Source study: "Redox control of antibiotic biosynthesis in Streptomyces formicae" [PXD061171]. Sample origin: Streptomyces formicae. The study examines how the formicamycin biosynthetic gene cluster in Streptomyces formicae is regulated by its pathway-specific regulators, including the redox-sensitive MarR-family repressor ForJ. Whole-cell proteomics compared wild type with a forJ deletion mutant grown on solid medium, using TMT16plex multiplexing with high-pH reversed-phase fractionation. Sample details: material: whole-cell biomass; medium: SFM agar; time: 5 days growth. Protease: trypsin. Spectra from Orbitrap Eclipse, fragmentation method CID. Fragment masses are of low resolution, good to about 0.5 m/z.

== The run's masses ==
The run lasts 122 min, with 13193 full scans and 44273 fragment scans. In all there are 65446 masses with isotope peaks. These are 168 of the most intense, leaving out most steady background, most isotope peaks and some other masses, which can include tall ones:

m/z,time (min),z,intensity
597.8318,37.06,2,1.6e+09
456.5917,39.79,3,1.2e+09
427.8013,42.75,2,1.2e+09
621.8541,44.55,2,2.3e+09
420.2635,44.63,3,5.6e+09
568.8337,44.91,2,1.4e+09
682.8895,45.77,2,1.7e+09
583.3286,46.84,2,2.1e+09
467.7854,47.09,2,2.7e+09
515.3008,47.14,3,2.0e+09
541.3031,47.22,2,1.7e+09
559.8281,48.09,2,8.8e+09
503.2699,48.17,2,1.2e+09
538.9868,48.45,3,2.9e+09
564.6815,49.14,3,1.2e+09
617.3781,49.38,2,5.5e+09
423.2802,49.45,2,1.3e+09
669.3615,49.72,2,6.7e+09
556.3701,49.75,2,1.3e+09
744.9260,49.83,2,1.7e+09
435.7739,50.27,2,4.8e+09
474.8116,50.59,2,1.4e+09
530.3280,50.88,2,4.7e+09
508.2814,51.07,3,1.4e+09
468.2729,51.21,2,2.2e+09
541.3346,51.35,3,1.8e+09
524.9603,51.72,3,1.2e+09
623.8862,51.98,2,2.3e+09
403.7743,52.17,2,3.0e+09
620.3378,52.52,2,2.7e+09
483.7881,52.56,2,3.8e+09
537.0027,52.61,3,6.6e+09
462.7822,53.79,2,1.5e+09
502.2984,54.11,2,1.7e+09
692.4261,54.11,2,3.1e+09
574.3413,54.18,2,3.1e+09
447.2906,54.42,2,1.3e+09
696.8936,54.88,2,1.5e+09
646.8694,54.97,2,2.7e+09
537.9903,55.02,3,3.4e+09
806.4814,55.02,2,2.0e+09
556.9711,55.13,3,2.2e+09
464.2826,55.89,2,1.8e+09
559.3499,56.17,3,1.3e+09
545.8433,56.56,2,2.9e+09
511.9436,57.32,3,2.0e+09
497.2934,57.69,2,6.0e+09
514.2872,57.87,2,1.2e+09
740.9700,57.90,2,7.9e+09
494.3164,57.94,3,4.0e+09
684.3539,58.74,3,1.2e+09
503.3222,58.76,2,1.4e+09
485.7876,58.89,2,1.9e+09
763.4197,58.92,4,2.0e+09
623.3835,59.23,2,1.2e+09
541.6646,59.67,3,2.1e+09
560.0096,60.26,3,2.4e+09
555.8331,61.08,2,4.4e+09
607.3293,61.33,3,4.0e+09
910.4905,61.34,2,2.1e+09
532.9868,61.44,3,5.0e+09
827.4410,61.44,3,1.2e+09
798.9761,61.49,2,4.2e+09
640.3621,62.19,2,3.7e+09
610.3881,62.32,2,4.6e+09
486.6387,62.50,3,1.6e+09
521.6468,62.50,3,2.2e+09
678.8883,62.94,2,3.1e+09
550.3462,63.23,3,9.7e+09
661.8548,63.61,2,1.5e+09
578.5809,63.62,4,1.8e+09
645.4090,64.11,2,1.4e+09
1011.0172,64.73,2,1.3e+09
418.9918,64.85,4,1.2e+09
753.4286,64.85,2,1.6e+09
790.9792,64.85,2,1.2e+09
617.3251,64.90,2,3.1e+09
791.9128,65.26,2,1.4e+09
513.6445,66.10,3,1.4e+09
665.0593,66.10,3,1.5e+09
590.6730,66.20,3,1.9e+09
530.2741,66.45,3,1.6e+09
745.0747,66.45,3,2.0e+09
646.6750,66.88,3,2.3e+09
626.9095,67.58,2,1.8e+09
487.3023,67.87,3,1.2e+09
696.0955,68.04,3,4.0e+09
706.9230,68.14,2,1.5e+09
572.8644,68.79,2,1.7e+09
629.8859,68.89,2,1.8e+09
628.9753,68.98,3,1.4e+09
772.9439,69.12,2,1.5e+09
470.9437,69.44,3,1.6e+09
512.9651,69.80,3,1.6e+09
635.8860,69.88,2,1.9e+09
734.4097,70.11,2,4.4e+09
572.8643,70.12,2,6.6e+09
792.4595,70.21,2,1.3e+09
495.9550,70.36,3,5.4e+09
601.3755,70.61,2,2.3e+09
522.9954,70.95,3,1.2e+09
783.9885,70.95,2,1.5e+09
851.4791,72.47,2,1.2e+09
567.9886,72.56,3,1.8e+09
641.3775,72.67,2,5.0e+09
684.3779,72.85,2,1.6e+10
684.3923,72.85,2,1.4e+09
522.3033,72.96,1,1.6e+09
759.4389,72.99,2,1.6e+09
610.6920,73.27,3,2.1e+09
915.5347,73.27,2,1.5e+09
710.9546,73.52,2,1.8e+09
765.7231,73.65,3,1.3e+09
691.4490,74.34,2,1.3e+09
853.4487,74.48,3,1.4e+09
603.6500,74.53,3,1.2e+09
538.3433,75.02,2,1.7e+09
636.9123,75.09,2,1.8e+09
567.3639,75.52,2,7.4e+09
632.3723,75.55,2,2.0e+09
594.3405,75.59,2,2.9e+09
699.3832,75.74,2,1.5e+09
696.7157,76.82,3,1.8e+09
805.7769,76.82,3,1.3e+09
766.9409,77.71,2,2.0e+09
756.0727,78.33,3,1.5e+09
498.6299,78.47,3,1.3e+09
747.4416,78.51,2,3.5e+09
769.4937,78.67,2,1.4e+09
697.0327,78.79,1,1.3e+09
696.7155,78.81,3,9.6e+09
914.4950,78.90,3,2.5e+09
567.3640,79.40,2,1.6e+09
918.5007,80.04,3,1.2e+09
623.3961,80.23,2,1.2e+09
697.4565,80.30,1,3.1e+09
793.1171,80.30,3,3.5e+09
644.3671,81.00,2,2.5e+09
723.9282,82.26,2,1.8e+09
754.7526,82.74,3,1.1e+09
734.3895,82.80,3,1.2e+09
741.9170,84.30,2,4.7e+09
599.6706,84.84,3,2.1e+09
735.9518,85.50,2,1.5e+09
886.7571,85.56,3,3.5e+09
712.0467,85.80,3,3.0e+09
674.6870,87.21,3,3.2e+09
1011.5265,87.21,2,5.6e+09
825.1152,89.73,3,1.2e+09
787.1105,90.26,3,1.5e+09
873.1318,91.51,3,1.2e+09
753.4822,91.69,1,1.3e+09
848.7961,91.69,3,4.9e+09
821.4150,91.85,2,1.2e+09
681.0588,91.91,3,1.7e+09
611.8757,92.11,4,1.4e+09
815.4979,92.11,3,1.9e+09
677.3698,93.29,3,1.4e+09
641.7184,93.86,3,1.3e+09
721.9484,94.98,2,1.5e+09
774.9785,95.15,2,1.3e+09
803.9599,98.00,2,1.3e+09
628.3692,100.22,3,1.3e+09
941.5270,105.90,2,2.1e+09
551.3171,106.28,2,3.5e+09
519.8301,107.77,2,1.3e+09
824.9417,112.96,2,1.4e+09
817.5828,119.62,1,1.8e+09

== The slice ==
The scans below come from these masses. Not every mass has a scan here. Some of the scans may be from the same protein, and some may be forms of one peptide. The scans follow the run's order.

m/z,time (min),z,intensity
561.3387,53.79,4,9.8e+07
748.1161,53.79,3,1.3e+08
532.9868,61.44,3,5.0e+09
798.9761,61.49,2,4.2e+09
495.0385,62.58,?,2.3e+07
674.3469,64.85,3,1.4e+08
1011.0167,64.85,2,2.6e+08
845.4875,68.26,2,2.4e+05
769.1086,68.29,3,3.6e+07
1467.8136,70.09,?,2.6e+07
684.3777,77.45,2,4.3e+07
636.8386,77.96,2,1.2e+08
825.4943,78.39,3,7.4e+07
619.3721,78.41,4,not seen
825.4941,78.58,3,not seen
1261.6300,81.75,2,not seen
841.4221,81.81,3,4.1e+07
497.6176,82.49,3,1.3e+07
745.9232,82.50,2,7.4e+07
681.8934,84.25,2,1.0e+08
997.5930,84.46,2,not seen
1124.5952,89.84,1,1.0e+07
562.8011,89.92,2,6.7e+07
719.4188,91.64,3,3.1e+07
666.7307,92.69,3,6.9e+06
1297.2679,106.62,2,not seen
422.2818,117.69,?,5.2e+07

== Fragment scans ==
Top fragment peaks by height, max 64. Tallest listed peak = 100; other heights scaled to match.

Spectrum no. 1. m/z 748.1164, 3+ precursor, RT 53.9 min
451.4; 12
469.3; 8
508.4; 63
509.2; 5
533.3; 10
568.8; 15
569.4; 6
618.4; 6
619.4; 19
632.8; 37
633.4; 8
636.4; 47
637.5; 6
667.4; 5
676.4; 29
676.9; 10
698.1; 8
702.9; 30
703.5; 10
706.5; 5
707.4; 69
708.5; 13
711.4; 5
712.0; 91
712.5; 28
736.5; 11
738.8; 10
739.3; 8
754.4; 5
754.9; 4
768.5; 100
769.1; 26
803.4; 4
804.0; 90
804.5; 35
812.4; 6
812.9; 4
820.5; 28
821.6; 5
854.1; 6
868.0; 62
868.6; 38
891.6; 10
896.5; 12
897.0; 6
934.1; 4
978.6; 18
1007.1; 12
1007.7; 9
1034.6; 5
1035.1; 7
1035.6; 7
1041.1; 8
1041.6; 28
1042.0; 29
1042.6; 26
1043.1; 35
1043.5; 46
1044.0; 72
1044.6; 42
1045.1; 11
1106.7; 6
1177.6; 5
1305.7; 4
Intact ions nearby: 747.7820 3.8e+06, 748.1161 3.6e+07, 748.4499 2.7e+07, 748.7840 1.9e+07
Matched peaks: 451.4 [y(1)], 469.3 [b(3)++], 508.4 [y(2)], 509.2 [y(2) iso1], 533.3 [b(4)++], 568.8 [b(5)++], 618.4 [y(3)-H2O], 619.4 [y(3)-NH3], 632.8 [b(6)++], 636.4 [y(3)], 637.5 [y(3) iso1], 667.4 [b(7)-H2O++], 676.4 [b(7)++], 702.9 [b(8)-H2O++], 707.4 [y(4)], 708.5 [y(4) iso1], 712.0 [b(8)++], 768.5 [b(9)++], 804.0 [b(10)++], 820.5 [y(5)], 821.6 [y(5) iso1], 868.0 [b(11)++], 891.6 [y(6)], 896.5 [b(12)++], 934.1 [y(12)++], 978.6 [y(7)], 1106.7 [y(8)], 1177.6 [y(9)], 1305.7 [y(10)]
Match: [+304.2071]-AK[+304.2071]EQAQSALAQGK[+304.2071]
How sure: firm
From: Uncharacterized protein (KY5_5377c, A0A291QG26)

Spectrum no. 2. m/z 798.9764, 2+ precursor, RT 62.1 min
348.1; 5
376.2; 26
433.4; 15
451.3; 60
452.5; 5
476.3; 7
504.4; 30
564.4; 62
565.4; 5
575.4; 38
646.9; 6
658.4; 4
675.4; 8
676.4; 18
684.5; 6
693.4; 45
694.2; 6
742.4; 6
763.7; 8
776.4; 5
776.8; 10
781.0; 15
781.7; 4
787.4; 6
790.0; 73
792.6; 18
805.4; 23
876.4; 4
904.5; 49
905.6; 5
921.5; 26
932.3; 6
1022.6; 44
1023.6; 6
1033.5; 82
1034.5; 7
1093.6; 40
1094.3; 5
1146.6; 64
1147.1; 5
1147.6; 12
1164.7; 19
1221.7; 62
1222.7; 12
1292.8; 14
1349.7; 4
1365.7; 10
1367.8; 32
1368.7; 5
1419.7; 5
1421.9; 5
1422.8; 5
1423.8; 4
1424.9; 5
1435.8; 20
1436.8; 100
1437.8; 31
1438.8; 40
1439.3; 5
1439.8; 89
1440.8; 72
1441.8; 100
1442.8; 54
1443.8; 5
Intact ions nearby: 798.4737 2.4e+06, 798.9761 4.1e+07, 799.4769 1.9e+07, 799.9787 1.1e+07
Matched peaks: 348.1 [a(1)], 376.2 [b(1)], 433.4 [b(2)], 451.3 [y(1)], 452.5 [y(1) iso1], 476.3 [a(3)], 504.4 [b(3)], 564.4 [y(2)], 565.4 [y(2) iso1], 575.4 [b(4)], 658.4 [b(5)-H2O], 675.4 [y(3)-H2O], 676.4 [b(5) or y(3)-NH3], 693.4 [y(3)], 694.2 [y(3) iso1], 787.4 [b(6)-H2O], 790.0 [p-H2O++], 792.6 [y(4)], 805.4 [b(6)], 904.5 [b(7)], 905.6 [b(7) iso1], 921.5 [y(5)], 1022.6 [y(6)], 1023.6 [y(6) iso1], 1033.5 [b(8)], 1034.5 [b(8) iso1], 1093.6 [y(7)], 1146.6 [b(9)], 1164.7 [y(8)], 1221.7 [y(9)], 1222.7 [y(9) iso1]
Match: [+304.2071]-AGAATEVELK[+304.2071]
How sure: firm
From: Chaperonin GroEL (groEL, A0A291QB28)

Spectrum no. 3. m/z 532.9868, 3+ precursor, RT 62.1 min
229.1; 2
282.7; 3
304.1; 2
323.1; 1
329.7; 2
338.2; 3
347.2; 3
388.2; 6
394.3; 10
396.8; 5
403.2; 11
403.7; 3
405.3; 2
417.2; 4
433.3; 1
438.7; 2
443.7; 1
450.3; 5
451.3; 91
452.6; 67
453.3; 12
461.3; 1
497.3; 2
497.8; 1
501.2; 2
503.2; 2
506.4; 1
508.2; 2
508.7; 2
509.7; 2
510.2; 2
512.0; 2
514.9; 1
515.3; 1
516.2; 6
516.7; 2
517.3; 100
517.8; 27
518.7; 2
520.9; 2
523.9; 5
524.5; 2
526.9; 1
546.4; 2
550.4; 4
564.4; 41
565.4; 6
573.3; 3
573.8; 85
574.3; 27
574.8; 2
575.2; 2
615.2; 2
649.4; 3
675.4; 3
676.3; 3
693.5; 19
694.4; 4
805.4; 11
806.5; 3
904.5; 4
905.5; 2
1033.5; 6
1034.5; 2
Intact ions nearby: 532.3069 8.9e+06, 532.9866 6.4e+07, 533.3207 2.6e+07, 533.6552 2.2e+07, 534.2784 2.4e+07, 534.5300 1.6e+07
The same neutral mass as scan 2, at another charge and at about the same time. Recurring here: that scan's b(6), b(7), b(8), y(1), y(2) and y(3).
Matched peaks: 282.7 [y(2)++], 347.2 [y(3)++], 394.3 [b(6)-H2O++], 396.8 [y(4)++], 403.2 [b(6)++], 451.3 [y(1)], 452.6 [b(7)++], 517.3 [b(8)++], 546.4 [y(2)-H2O], 564.4 [y(2)], 565.4 [y(2) iso1], 573.8 [b(9)++], 675.4 [y(3)-H2O], 693.5 [y(3)], 694.4 [y(3) iso1], 805.4 [b(6)], 806.5 [b(6) iso1], 904.5 [b(7)], 905.5 [b(7) iso1], 1033.5 [b(8)], 1034.5 [b(8) iso1]
Match: [+304.2071]-AGAATEVELK[+304.2071]
How sure: firm
From: Chaperonin GroEL (groEL, A0A291QB28)

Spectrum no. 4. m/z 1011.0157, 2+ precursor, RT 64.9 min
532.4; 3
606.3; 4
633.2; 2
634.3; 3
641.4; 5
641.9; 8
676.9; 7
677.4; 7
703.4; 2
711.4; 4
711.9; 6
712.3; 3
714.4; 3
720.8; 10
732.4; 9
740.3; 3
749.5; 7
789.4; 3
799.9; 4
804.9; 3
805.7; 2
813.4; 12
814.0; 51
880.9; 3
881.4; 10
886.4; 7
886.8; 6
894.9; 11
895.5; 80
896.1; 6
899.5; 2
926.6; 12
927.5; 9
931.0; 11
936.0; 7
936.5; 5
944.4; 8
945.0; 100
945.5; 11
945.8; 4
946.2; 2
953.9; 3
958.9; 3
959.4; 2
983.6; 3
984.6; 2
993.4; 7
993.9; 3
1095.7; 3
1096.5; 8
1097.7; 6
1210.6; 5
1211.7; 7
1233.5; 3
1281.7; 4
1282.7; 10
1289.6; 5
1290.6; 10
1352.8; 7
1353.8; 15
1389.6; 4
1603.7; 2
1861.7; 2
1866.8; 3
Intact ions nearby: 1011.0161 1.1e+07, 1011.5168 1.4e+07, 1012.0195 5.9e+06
Matched peaks: 532.4 [b(2)], 633.2 [b(3)], 714.4 [b(4)-H2O], 720.8 [b(12)++], 732.4 [b(4)], 740.3 [y(7)], 789.4 [b(5)], 813.4 [b(14)++], 894.9 [b(15)++], 926.6 [b(6)], 927.5 [b(6) iso1], 945.0 [b(16)++], 983.6 [b(7)], 1095.7 [y(11)], 1096.5 [b(8)], 1097.7 [b(8) iso1], 1210.6 [b(9)], 1281.7 [b(10)], 1289.6 [y(13)], 1352.8 [b(11)]
Match: [+304.2071]-NLTVGHGLNAASGEYVD
How sure: firm
From: Chaperonin GroEL (groEL, A0A291QB28)

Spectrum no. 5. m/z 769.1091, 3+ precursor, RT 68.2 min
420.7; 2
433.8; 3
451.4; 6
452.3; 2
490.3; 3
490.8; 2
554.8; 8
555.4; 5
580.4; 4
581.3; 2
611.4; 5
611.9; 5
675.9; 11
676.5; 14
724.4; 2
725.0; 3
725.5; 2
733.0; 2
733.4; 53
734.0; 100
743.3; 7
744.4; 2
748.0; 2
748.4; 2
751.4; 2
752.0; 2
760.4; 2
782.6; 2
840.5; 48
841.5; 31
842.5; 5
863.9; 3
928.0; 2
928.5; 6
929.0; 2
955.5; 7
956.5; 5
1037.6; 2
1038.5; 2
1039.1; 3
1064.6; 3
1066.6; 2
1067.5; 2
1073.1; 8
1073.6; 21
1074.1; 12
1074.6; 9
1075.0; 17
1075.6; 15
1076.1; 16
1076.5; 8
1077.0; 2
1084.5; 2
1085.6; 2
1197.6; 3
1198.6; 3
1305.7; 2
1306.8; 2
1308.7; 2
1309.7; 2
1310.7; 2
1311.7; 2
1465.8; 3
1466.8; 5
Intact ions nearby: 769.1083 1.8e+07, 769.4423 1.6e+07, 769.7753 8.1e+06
Matched peaks: 433.8 [b(2)++], 451.4 [y(1)], 452.3 [y(1) iso1], 490.3 [b(3)++], 554.8 [b(4)++], 580.4 [y(2)], 581.3 [y(2) iso1], 611.4 [b(5)++], 675.9 [b(6)++], 733.4 [b(7)++], 840.5 [y(4)], 841.5 [y(4) iso1], 928.0 [b(10)++], 955.5 [y(5)], 956.5 [y(5) iso1], 1084.5 [y(6)], 1197.6 [y(7)], 1309.7 [y(8)-NH3], 1310.7 [y(8)-NH3 iso1], 1465.8 [b(7)]
Match: [+304.2071]-K[+304.2071]EIELEDPYEK[+304.2071]
How sure: firm
From: Chaperonin GroEL (groEL, A0A291QB28)

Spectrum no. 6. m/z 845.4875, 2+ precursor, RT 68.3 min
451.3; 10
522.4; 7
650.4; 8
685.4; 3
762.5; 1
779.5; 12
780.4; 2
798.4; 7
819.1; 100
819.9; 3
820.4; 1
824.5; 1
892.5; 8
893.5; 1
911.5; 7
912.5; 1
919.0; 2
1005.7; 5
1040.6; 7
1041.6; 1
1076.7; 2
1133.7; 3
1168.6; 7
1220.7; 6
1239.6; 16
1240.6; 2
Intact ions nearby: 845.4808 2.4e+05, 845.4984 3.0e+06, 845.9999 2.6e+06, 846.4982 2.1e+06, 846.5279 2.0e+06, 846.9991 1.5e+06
Matched peaks: 451.3 [y(1)], 522.4 [y(2)], 650.4 [y(3)], 685.4 [b(8)], 779.5 [y(4)], 798.4 [b(9)], 892.5 [y(5)], 911.5 [b(10)], 912.5 [b(10) iso1], 1005.7 [y(6)], 1040.6 [b(11)], 1041.6 [b(11) iso1], 1133.7 [y(8)], 1168.6 [b(12)], 1220.7 [y(9)], 1239.6 [b(13)], 1240.6 [b(13) iso1]
Match: AVEAVSGALLEQAK[+304.2071]
How sure: firm
From: Chaperonin GroEL (groEL, A0A291QB28)

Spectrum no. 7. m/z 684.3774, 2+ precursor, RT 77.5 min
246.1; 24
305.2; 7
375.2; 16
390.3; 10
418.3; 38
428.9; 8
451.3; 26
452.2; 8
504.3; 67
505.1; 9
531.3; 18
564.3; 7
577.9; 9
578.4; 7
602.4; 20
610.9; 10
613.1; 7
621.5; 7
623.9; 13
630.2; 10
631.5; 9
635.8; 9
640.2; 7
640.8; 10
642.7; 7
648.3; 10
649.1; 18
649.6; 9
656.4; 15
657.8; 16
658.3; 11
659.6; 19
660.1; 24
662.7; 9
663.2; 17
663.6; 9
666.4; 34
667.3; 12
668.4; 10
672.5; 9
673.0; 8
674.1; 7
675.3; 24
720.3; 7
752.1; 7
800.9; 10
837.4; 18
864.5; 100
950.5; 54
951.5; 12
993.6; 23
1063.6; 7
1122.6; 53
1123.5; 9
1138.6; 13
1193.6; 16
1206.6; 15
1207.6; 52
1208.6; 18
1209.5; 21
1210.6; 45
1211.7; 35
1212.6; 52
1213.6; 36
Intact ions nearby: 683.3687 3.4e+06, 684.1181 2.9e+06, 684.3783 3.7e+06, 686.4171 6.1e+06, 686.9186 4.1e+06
Matched peaks: 246.1 [y(2)], 375.2 [y(3)], 390.3 [a(1)], 418.3 [b(1)], 504.3 [y(4)], 505.1 [y(4) iso1], 531.3 [b(2)], 602.4 [b(3)], 675.3 [p-H2O++], 837.4 [y(7)], 864.5 [b(5)], 950.5 [y(8)], 951.5 [y(8) iso1], 993.6 [b(6)], 1122.6 [b(7)], 1123.5 [b(7) iso1], 1193.6 [b(8)]
Match: [+304.2071]-IIAFDEEAR
How sure: firm
From: Chaperonin GroEL (groEL, A0A291QB28)

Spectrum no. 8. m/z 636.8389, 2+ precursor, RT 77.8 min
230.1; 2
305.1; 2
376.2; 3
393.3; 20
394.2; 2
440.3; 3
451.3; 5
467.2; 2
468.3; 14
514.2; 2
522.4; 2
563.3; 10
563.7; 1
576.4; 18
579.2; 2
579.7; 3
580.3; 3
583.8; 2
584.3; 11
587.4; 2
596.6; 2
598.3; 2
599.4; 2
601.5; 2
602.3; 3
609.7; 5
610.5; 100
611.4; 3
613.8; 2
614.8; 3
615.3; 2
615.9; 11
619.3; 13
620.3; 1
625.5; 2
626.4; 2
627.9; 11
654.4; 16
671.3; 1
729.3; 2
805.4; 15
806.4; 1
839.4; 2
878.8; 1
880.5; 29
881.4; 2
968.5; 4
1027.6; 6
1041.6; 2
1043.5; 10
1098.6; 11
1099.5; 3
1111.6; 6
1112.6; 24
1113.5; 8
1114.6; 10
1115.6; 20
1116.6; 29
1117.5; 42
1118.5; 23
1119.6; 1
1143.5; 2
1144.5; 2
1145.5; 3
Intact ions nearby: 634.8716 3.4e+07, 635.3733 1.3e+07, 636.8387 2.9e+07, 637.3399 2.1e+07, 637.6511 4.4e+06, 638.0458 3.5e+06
Matched peaks: 376.2 [y(3)-NH3], 393.3 [y(3)], 394.2 [y(3) iso1], 440.3 [a(1)], 468.3 [b(1)], 602.3 [y(5)-NH3], 619.3 [y(5)], 620.3 [y(5) iso1], 626.4 [a(2)], 627.9 [p-H2O++], 654.4 [b(2)], 805.4 [y(6)], 806.4 [y(6) iso1], 880.5 [b(4)], 881.4 [b(4) iso1], 1027.6 [b(5)], 1098.6 [b(6)], 1099.5 [b(6) iso1]
Match: [+304.2071]-YWPEFAR
How sure: firm
From: Beta-lactamase class C penicillin binding protein (KY5_7014c, A0A291QKD1)

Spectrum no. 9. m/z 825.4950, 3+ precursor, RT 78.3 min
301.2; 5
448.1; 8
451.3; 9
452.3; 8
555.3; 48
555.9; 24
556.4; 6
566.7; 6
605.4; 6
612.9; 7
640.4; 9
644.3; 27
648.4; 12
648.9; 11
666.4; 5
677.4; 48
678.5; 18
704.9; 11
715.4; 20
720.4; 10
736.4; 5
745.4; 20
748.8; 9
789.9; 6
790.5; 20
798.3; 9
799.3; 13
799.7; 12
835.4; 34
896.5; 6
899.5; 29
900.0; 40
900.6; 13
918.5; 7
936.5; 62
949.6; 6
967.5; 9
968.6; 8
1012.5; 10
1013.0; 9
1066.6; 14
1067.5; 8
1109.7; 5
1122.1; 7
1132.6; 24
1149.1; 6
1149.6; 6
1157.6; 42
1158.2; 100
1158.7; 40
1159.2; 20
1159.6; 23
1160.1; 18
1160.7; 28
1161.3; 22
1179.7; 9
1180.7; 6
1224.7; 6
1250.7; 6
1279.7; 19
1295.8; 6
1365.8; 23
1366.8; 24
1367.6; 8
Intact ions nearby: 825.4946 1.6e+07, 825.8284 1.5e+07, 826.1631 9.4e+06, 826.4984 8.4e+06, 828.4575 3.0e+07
Matched peaks: 451.3 [y(1)], 555.3 [y(4)++], 612.9 [y(5)++], 648.4 [b(3)-H2O or y(6)++], 666.4 [b(3)], 677.4 [y(3)], 678.5 [y(3) iso1], 704.9 [y(7)++], 790.5 [y(9)++], 896.5 [b(5)], 900.0 [b(11)++], 949.6 [b(6)-H2O], 967.5 [b(6)], 1013.0 [b(13)++], 1066.6 [b(7)], 1067.5 [b(7) iso1], 1109.7 [y(4)], 1179.7 [b(8)], 1180.7 [b(8) iso1], 1224.7 [y(5)], 1250.7 [b(9)], 1295.8 [y(6)], 1365.8 [b(10)], 1366.8 [b(10) iso1]
Match: [+304.2071]-FLTTEAVIADK[+304.2071]PEK[+304.2071]
How sure: firm
From: Chaperonin GroEL (groEL, A0A291QB28)

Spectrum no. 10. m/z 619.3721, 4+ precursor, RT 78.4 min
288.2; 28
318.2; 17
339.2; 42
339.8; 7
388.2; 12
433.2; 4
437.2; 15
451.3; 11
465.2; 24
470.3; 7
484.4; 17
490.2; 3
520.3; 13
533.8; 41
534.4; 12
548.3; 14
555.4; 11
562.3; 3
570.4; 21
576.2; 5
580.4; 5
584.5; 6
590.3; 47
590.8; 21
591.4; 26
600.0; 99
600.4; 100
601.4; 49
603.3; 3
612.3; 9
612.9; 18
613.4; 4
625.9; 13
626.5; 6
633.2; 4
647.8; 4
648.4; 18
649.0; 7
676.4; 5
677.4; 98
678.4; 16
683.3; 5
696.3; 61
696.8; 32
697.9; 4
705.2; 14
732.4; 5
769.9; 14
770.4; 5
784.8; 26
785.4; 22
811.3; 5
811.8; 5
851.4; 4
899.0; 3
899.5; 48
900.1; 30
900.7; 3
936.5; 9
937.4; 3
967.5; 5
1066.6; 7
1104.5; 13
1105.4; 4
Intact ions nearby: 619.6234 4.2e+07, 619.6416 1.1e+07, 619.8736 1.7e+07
The same neutral mass as scan 9, in a different charge state and at about the same time. Recurring here: scan 9's b(6), b(7), b(11)++, y(1), y(3), y(4)++, y(5)++ and y(7)++.
Matched peaks: 339.2 [y(3)++], 433.2 [y(1)-H2O], 451.3 [y(1)], 484.4 [b(6)++], 533.8 [b(7)++], 555.4 [y(4)++], 562.3 [y(2)-H2O], 570.4 [y(10)+++], 580.4 [y(2)], 590.3 [b(8)++], 612.9 [y(5)++], 625.9 [b(9)++], 648.4 [b(3)-H2O or y(6)++], 677.4 [y(3)], 678.4 [y(3) iso1], 683.3 [b(10)++], 705.2 [y(7)++], 899.5 [b(11)++], 967.5 [b(6)], 1066.6 [b(7)]
Match: [+304.2071]-FLTTEAVIADK[+304.2071]PEK[+304.2071]
How sure: firm
From: Chaperonin GroEL (groEL, A0A291QB28)

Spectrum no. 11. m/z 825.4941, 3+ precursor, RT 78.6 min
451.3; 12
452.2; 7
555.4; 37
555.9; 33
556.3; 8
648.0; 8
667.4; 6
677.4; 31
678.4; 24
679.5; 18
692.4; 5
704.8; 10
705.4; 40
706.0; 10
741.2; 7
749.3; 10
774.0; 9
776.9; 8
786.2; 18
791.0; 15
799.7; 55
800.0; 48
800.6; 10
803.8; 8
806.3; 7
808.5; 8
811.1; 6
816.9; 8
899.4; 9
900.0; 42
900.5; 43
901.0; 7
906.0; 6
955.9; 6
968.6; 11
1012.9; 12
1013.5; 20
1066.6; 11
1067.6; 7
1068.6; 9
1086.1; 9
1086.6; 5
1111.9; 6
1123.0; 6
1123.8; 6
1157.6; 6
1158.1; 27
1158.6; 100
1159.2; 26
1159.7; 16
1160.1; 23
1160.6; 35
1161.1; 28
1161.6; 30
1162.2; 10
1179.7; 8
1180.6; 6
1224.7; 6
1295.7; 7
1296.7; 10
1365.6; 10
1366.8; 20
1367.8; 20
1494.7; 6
Same neutral mass as scan 10, in a different charge state and at about the same time. Shared peaks include scan 10's b(7), b(11)++, y(1), y(3), y(4)++ and y(7)++.
Matched peaks: 451.3 [y(1)], 555.4 [y(4)++], 677.4 [y(3)], 705.4 [y(7)++], 749.3 [b(4)-H2O], 900.0 [b(11)++], 955.9 [y(12)++], 1012.9 [b(13)++], 1066.6 [b(7)], 1067.6 [b(7) iso1], 1179.7 [b(8)], 1180.6 [b(8) iso1], 1224.7 [y(5)], 1295.7 [y(6)], 1365.6 [b(10)]
Match: [+304.2071]-FLTTEAVIADK[+304.2071]PEK[+304.2071]
How sure: good
From: Chaperonin GroEL (groEL, A0A291QB28)

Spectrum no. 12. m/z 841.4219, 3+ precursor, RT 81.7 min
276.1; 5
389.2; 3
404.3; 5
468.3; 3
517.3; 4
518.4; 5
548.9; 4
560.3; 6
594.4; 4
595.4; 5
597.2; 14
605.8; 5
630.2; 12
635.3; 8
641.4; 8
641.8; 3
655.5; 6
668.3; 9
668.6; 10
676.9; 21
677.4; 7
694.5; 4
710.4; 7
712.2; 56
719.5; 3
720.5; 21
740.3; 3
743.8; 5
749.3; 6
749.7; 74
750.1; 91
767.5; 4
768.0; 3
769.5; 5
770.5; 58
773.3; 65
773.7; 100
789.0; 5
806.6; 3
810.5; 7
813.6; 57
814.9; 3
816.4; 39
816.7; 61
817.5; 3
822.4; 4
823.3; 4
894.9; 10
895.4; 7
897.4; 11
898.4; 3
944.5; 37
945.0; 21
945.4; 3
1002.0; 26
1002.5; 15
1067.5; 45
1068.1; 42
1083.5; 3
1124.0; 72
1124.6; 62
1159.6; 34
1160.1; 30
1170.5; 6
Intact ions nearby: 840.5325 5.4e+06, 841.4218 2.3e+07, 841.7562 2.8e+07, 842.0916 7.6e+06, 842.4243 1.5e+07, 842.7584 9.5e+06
Against scan 4, the neutral mass is about 501.23 Da heavier. The peaks in common include scan 4's b(12)++, b(14)++, b(15)++ and b(16)++.
Matched peaks: 276.1 [y(3)], 389.2 [y(4)], 548.9 [b(8)++], 605.8 [b(9)++], 635.3 [y(6)], 641.4 [b(10)++], 668.3 [b(11)-H2O++ or b(11)-NH3++], 676.9 [b(11)++], 720.5 [b(12)++], 813.6 [b(14)++], 894.9 [b(15)++], 897.4 [y(8)], 898.4 [y(8) iso1], 944.5 [b(16)++], 1002.0 [b(17)++], 1067.5 [b(18)++], 1083.5 [y(10)], 1124.0 [b(19)++], 1159.6 [b(20)++], 1170.5 [y(11)]
Match: [+304.2071]-NLTVGHGLNAASGEYVDMIAEG
How sure: firm
From: Chaperonin GroEL (groEL, A0A291QB28)

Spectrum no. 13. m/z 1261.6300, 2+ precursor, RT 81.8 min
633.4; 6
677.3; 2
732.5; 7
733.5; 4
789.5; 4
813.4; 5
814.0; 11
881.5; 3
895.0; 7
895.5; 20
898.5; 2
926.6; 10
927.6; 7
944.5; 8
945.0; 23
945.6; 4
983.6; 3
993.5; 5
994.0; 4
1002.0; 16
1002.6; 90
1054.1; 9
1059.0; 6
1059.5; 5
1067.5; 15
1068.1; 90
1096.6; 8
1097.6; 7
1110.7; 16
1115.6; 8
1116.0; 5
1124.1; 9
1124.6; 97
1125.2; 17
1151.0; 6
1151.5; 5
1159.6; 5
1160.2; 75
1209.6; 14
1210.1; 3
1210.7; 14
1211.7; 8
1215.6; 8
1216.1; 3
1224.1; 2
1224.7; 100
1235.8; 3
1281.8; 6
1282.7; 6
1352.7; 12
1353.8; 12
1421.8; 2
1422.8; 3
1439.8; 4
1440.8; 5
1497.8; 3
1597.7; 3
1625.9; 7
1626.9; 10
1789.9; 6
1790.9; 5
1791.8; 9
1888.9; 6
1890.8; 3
The same neutral mass as scan 12, at another charge and at about the same time. Recurring here: that scan's b(17)++, b(18)++ and b(19)++.
Matched peaks: 633.4 [b(3)], 732.5 [b(4)], 733.5 [b(4) iso1], 789.5 [b(5)], 898.5 [a(6)], 926.6 [b(6)], 927.6 [b(6) iso1], 983.6 [b(7)], 1002.0 [b(17)++], 1067.5 [b(18)++], 1096.6 [b(8)], 1097.6 [b(8) iso1], 1124.1 [b(19)++], 1281.8 [b(10)], 1282.7 [b(10) iso1], 1352.7 [b(11)], 1353.8 [b(11) iso1], 1421.8 [b(12)-H2O], 1422.8 [b(12)-NH3], 1439.8 [b(12)], 1440.8 [b(12) iso1], 1625.9 [b(14)]
Match: [+304.2071]-NLTVGHGLNAASGEYVDMIAEG
How sure: firm
From: Chaperonin GroEL (groEL, A0A291QB28)

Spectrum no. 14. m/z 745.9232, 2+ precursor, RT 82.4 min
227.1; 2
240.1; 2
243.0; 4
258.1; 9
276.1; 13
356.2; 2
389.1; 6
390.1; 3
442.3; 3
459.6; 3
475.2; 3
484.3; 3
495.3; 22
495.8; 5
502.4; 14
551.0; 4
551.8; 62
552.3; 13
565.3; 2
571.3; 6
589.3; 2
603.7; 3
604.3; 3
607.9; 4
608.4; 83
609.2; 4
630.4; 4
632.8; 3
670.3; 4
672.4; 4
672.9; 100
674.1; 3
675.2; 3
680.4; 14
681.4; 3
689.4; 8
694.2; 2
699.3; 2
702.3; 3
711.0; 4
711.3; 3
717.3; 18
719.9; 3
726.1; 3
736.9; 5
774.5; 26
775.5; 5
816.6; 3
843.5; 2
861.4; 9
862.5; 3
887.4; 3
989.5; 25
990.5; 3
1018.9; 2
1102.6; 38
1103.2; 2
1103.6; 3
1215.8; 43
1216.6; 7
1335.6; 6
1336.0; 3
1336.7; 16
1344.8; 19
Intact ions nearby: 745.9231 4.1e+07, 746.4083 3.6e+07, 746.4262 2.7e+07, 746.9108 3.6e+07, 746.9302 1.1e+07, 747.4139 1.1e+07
Matched peaks: 258.1 [y(2)-H2O], 276.1 [y(2)], 389.1 [y(3)], 475.2 [b(2)], 484.3 [y(4)-H2O], 502.4 [y(4)], 604.3 [b(3)], 630.4 [y(6)], 699.3 [y(7)-H2O], 717.3 [y(7)], 736.9 [p-H2O++], 774.5 [b(5)], 775.5 [b(5) iso1], 843.5 [b(6)-H2O], 861.4 [b(6)], 862.5 [b(6) iso1], 887.4 [y(9)], 989.5 [b(8)], 990.5 [b(8) iso1], 1102.6 [b(9)], 1215.8 [b(10)], 1216.6 [b(10) iso1], 1344.8 [b(11)]
Match: [+304.2071]-AVEAVSGALLEQ
How sure: firm
From: Chaperonin GroEL (groEL, A0A291QB28)

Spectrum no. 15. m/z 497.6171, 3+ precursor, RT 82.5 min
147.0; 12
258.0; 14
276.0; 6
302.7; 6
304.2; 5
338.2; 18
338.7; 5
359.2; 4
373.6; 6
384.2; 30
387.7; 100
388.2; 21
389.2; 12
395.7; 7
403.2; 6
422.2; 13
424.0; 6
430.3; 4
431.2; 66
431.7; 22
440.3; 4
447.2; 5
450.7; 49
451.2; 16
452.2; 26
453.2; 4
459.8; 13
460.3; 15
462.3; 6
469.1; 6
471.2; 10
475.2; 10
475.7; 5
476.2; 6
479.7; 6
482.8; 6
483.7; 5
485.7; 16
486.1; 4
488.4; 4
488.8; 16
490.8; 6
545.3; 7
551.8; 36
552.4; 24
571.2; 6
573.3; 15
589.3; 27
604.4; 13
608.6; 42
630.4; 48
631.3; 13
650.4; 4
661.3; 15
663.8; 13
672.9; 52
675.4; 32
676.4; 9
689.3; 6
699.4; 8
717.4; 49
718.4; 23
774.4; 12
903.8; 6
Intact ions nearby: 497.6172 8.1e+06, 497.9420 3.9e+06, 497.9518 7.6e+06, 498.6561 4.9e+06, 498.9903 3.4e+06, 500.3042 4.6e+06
Same neutral mass as scan 14, in a different charge state and at about the same time. Shared peaks include that scan's b(2), b(3), b(5), y(2), y(6) and y(7).
Matched peaks: 147.0 [y(1)], 258.0 [y(2)-H2O], 276.0 [y(2)], 422.2 [b(6)-H2O++], 431.2 [b(6)++], 450.7 [b(7)-H2O++], 459.8 [b(7)++], 475.2 [b(2)], 551.8 [b(9)++], 573.3 [y(5)], 604.4 [b(3)], 608.6 [b(10)++], 630.4 [y(6)], 631.3 [y(6) iso1], 672.9 [b(11)++], 675.4 [b(4)], 676.4 [b(4) iso1], 717.4 [y(7)], 718.4 [y(7) iso1], 774.4 [b(5)]
Match: [+304.2071]-AVEAVSGALLEQ
How sure: firm
From: Chaperonin GroEL (groEL, A0A291QB28)

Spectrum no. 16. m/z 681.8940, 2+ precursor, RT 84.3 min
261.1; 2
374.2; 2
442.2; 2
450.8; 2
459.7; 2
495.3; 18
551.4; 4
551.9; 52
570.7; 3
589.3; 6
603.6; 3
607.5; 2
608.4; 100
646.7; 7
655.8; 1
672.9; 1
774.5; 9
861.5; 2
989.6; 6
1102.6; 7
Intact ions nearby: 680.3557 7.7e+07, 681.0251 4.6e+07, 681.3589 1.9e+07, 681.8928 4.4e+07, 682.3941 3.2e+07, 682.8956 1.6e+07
Compared with scan 14, this peptide measures about 128.06 Da lighter. The peaks in common include that scan's b(5), b(6), b(8) and b(9). Moved by the same mass: scan 14's y(3) to 261.1 (y(2) here), y(4) to 374.2 (y(3) here), y(7) to 589.3 (y(6) here).
Matched peaks: 261.1 [y(2)], 374.2 [y(3)], 495.3 [b(8)++], 589.3 [y(6)], 774.5 [b(5)], 861.5 [b(6)], 989.6 [b(8)], 1102.6 [b(9)]
Match: [+304.2071]-AVEAVSGALLE
How sure: good
From: Chaperonin GroEL (groEL, A0A291QB28)

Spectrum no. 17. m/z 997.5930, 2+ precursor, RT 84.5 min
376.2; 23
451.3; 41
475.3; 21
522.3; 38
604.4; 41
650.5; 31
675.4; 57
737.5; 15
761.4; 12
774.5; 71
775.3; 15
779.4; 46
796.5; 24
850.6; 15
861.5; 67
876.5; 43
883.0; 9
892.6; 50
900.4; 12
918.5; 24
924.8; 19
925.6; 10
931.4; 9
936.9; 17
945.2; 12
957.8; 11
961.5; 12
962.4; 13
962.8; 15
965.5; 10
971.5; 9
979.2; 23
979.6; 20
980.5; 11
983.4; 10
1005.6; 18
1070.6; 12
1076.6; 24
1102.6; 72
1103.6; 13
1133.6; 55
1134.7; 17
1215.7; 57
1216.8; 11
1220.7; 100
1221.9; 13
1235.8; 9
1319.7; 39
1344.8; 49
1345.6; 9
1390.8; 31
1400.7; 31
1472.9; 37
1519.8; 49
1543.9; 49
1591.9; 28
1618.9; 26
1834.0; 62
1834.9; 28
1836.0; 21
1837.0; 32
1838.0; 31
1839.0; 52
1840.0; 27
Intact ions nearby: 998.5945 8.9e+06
Relative to scan 6, this peptide measures about 304.21 Da heavier. Recurring here: scan 6's y(1), y(2), y(3), y(4), y(5), y(6), y(8) and y(9). Moved by the same mass: that scan's b(9) to 1102.6, b(10) to 1215.7, b(11) to 1344.8, b(12) to 1472.9, b(13) to 1543.9.
Matched peaks: 376.2 [b(1)], 451.3 [y(1)], 475.3 [b(2)], 522.3 [y(2)], 604.4 [b(3)], 650.5 [y(3)], 675.4 [b(4)], 761.4 [y(4)-H2O], 774.5 [b(5)], 775.3 [b(5) iso1], 779.4 [y(4)], 861.5 [b(6)], 892.6 [y(5)], 918.5 [b(7)], 961.5 [a(8)], 971.5 [b(8)-H2O], 1005.6 [y(6)], 1076.6 [y(7)], 1102.6 [b(9)], 1103.6 [b(9) iso1], 1133.6 [y(8)], 1134.7 [y(8) iso1], 1215.7 [b(10)], 1216.8 [b(10) iso1], 1220.7 [y(9)], 1221.9 [y(9) iso1], 1319.7 [y(10)], 1344.8 [b(11)], 1345.6 [b(11) iso1], 1390.8 [y(11)], 1472.9 [b(12)], 1519.8 [y(12)], 1543.9 [b(13)], 1618.9 [y(13)]
Match: [+304.2071]-AVEAVSGALLEQAK[+304.2071]
How sure: firm
From: Chaperonin GroEL (groEL, A0A291QB28)

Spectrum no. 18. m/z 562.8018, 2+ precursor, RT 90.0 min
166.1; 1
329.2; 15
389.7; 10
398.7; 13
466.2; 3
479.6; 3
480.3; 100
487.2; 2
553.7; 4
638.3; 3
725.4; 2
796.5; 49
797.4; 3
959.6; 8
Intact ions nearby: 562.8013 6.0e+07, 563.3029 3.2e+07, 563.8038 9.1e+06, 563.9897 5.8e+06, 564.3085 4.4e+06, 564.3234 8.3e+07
Matched peaks: 166.1 [y(1)], 329.2 [y(2)], 487.2 [y(4)], 553.7 [p-H2O++], 638.3 [b(3)], 725.4 [b(4)], 796.5 [b(5)], 797.4 [b(5) iso1], 959.6 [b(6)]
Match: [+304.2071]-GYISAYF
How sure: firm
From: Chaperonin GroEL (groEL, A0A291QB28)

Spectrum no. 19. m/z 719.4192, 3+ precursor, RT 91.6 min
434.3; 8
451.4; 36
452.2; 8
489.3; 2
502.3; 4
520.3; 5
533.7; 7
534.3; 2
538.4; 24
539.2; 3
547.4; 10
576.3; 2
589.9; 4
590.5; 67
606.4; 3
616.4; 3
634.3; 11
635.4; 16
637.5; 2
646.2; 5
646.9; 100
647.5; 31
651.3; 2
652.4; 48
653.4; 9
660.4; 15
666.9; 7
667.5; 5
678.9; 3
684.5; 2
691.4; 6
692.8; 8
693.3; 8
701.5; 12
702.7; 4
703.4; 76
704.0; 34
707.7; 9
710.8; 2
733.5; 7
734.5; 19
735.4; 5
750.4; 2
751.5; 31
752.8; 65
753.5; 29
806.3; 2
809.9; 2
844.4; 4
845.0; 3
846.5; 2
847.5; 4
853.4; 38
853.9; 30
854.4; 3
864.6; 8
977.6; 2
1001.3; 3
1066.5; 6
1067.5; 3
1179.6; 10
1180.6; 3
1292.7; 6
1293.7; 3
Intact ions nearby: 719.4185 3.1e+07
Matched peaks: 434.3 [y(1)-NH3], 451.4 [y(1)], 452.2 [y(1) iso1], 520.3 [y(2)-H2O], 538.4 [y(2)], 539.2 [y(2) iso1], 576.3 [b(3)], 590.5 [b(8)++], 634.3 [y(3)-H2O], 635.4 [y(3)-NH3], 646.9 [b(9)++], 652.4 [y(3)], 653.4 [y(3) iso1], 691.4 [b(4)], 703.4 [b(10)++], 734.5 [y(4)-NH3], 735.4 [y(4)-NH3 iso1], 751.5 [y(4)], 752.8 [b(11)++], 806.3 [b(5)], 809.9 [b(12)++], 846.5 [y(5)-H2O], 853.4 [b(13)++], 864.6 [y(5)], 977.6 [y(6)], 1066.5 [b(7)], 1067.5 [b(7) iso1], 1179.6 [b(8)], 1180.6 [b(8) iso1], 1292.7 [b(9)], 1293.7 [b(9) iso1]
Match: [+304.2071]-ASLDDPYILIVNSK[+304.2071]
How sure: firm
From: Chaperonin GroEL (groEL, A0A291QB28)

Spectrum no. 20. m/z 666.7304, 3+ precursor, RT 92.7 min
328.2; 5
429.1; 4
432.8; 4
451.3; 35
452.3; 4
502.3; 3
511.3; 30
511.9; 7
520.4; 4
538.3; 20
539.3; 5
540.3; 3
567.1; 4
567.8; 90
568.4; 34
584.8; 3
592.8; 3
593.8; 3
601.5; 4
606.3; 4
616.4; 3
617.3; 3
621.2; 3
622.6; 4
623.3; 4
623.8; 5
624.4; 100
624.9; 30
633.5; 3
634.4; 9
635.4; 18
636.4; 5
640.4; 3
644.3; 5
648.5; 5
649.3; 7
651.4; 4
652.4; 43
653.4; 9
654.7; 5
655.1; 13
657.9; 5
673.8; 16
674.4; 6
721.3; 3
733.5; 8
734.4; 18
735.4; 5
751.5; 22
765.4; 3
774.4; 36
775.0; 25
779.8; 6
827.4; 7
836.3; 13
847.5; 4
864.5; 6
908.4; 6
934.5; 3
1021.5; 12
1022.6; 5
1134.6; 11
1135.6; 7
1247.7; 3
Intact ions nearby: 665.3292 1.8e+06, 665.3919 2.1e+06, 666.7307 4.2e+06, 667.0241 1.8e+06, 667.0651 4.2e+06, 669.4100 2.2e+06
Against scan 19, this peptide measures about 158.07 Da lighter. The peaks in common include that scan's y(1), y(2), y(3), y(4) and y(5). Moved by the same mass, divided by the ion's charge: that scan's b(7) to 908.4 (b(5) here), b(8) to 1021.5 (b(6) here), b(8)++ to 511.3 (b(6)++ here), b(9) to 1134.6 (b(7) here), b(9)++ to 567.8 (b(7)++ here).
Matched peaks: 432.8 [y(5)++], 451.3 [y(1)], 452.3 [y(1) iso1], 511.3 [b(6)++], 520.4 [y(2)-H2O], 538.3 [y(2)], 539.3 [y(2) iso1], 567.8 [b(7)++], 624.4 [b(8)++], 634.4 [y(3)-H2O], 635.4 [y(3)-NH3], 636.4 [y(3)-NH3 iso1], 652.4 [y(3)], 653.4 [y(3) iso1], 673.8 [b(9)++], 733.5 [y(10)++ or y(4)-H2O], 734.4 [y(4)-NH3], 735.4 [y(4)-NH3 iso1], 751.5 [y(4)], 774.4 [b(11)++], 847.5 [y(5)-NH3], 864.5 [y(5)], 908.4 [b(5)], 1021.5 [b(6)], 1022.6 [b(6) iso1], 1134.6 [b(7)], 1135.6 [b(7) iso1], 1247.7 [b(8)]
Match: [+304.2071]-LDDPYILIVNSK[+304.2071]
How sure: firm
From: Chaperonin GroEL (groEL, A0A291QB28)

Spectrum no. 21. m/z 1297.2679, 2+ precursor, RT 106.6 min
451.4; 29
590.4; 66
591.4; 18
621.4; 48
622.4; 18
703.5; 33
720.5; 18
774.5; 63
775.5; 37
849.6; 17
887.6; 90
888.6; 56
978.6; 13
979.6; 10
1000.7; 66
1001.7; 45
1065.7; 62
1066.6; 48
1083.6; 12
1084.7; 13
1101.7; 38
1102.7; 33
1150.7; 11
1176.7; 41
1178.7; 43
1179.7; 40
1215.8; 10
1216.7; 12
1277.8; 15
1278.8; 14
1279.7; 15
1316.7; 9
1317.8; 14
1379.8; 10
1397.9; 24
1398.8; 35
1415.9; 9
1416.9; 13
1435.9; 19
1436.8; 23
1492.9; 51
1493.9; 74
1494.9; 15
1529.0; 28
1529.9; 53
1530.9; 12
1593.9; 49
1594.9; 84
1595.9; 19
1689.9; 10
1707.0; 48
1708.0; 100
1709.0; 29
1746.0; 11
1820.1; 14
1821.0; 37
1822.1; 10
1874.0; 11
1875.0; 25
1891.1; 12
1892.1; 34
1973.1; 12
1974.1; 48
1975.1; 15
Matched peaks: 451.4 [y(1)], 590.4 [b(3)], 591.4 [b(3) iso1], 621.4 [y(3)], 622.4 [y(3) iso1], 703.5 [b(4)], 720.5 [y(4)], 774.5 [b(5)], 775.5 [b(5) iso1], 849.6 [y(5)], 887.6 [b(6)], 888.6 [b(6) iso1], 978.6 [y(6)], 979.6 [y(6) iso1], 1000.7 [b(7)], 1001.7 [b(7) iso1], 1065.7 [y(7)], 1066.6 [y(7) iso1], 1083.6 [b(8)-H2O], 1084.7 [b(8)-NH3], 1101.7 [b(8)], 1102.7 [b(8) iso1], 1178.7 [y(8)], 1179.7 [y(8) iso1], 1215.8 [b(10)], 1277.8 [y(9)], 1278.8 [y(9) iso1], 1316.7 [b(11)], 1397.9 [b(12)-H2O], 1415.9 [b(12)], 1435.9 [y(11)], 1492.9 [y(12)], 1529.0 [b(13)], 1593.9 [y(13)], 1689.9 [y(14)-NH3], 1707.0 [y(14)], 1820.1 [y(15)], 1874.0 [b(16)], 1891.1 [y(16)], 1973.1 [b(17)]
Match: [+304.2071]-LGDIAILTGGTVISEEVGLK[+304.2071]
How sure: firm
From: Chaperonin GroEL (groEL, A0A291QB28)

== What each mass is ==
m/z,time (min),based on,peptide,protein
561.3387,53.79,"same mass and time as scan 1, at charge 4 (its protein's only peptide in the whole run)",[+304.2071]-AK[+304.2071]EQAQSALAQGK[+304.2071],Uncharacterized protein (A0A291QG26) (rests on one peptide)
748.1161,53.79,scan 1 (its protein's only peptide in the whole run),[+304.2071]-AK[+304.2071]EQAQSALAQGK[+304.2071],Uncharacterized protein (A0A291QG26) (rests on one peptide)
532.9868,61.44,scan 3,[+304.2071]-AGAATEVELK[+304.2071],groEL
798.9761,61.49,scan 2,[+304.2071]-AGAATEVELK[+304.2071],groEL
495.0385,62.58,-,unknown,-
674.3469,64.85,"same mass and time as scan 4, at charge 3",[+304.2071]-NLTVGHGLNAASGEYVD,groEL
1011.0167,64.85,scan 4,[+304.2071]-NLTVGHGLNAASGEYVD,groEL
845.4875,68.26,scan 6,AVEAVSGALLEQAK[+304.2071],groEL
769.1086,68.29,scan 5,[+304.2071]-K[+304.2071]EIELEDPYEK[+304.2071],groEL
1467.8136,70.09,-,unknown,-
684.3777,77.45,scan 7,[+304.2071]-IIAFDEEAR,groEL
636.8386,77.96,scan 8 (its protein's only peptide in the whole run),[+304.2071]-YWPEFAR,Beta-lactamase class C penicillin binding protein (A0A291QKD1) (rests on one peptide)
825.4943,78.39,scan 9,[+304.2071]-FLTTEAVIADK[+304.2071]PEK[+304.2071],groEL
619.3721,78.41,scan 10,[+304.2071]-FLTTEAVIADK[+304.2071]PEK[+304.2071],groEL
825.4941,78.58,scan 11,[+304.2071]-FLTTEAVIADK[+304.2071]PEK[+304.2071],groEL
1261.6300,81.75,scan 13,[+304.2071]-NLTVGHGLNAASGEYVDMIAEG,groEL
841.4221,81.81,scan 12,[+304.2071]-NLTVGHGLNAASGEYVDMIAEG,groEL
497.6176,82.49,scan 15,[+304.2071]-AVEAVSGALLEQ,groEL
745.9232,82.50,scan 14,[+304.2071]-AVEAVSGALLEQ,groEL
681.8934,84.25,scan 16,[+304.2071]-AVEAVSGALLE,groEL
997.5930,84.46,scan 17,[+304.2071]-AVEAVSGALLEQAK[+304.2071],groEL
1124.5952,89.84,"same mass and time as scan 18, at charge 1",[+304.2071]-GYISAYF,groEL
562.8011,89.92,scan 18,[+304.2071]-GYISAYF,groEL
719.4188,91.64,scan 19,[+304.2071]-ASLDDPYILIVNSK[+304.2071],groEL
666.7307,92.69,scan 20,[+304.2071]-LDDPYILIVNSK[+304.2071],groEL
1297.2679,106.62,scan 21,[+304.2071]-LGDIAILTGGTVISEEVGLK[+304.2071],groEL
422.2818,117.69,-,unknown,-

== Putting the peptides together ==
- Scans 2, 3, 4, 5, 6, 7, 9, 10, 11, 12, 13, 14, 15, 16, 17, 18, 19, 20 and 21: 13 peptides of Chaperonin GroEL (groEL, A0A291QB28). These scans cover residues 4-12, 57-67, 122-135, 196-202, 211-224, 287-306, 379-388, 468-489 and 511-524 of its 541 residues.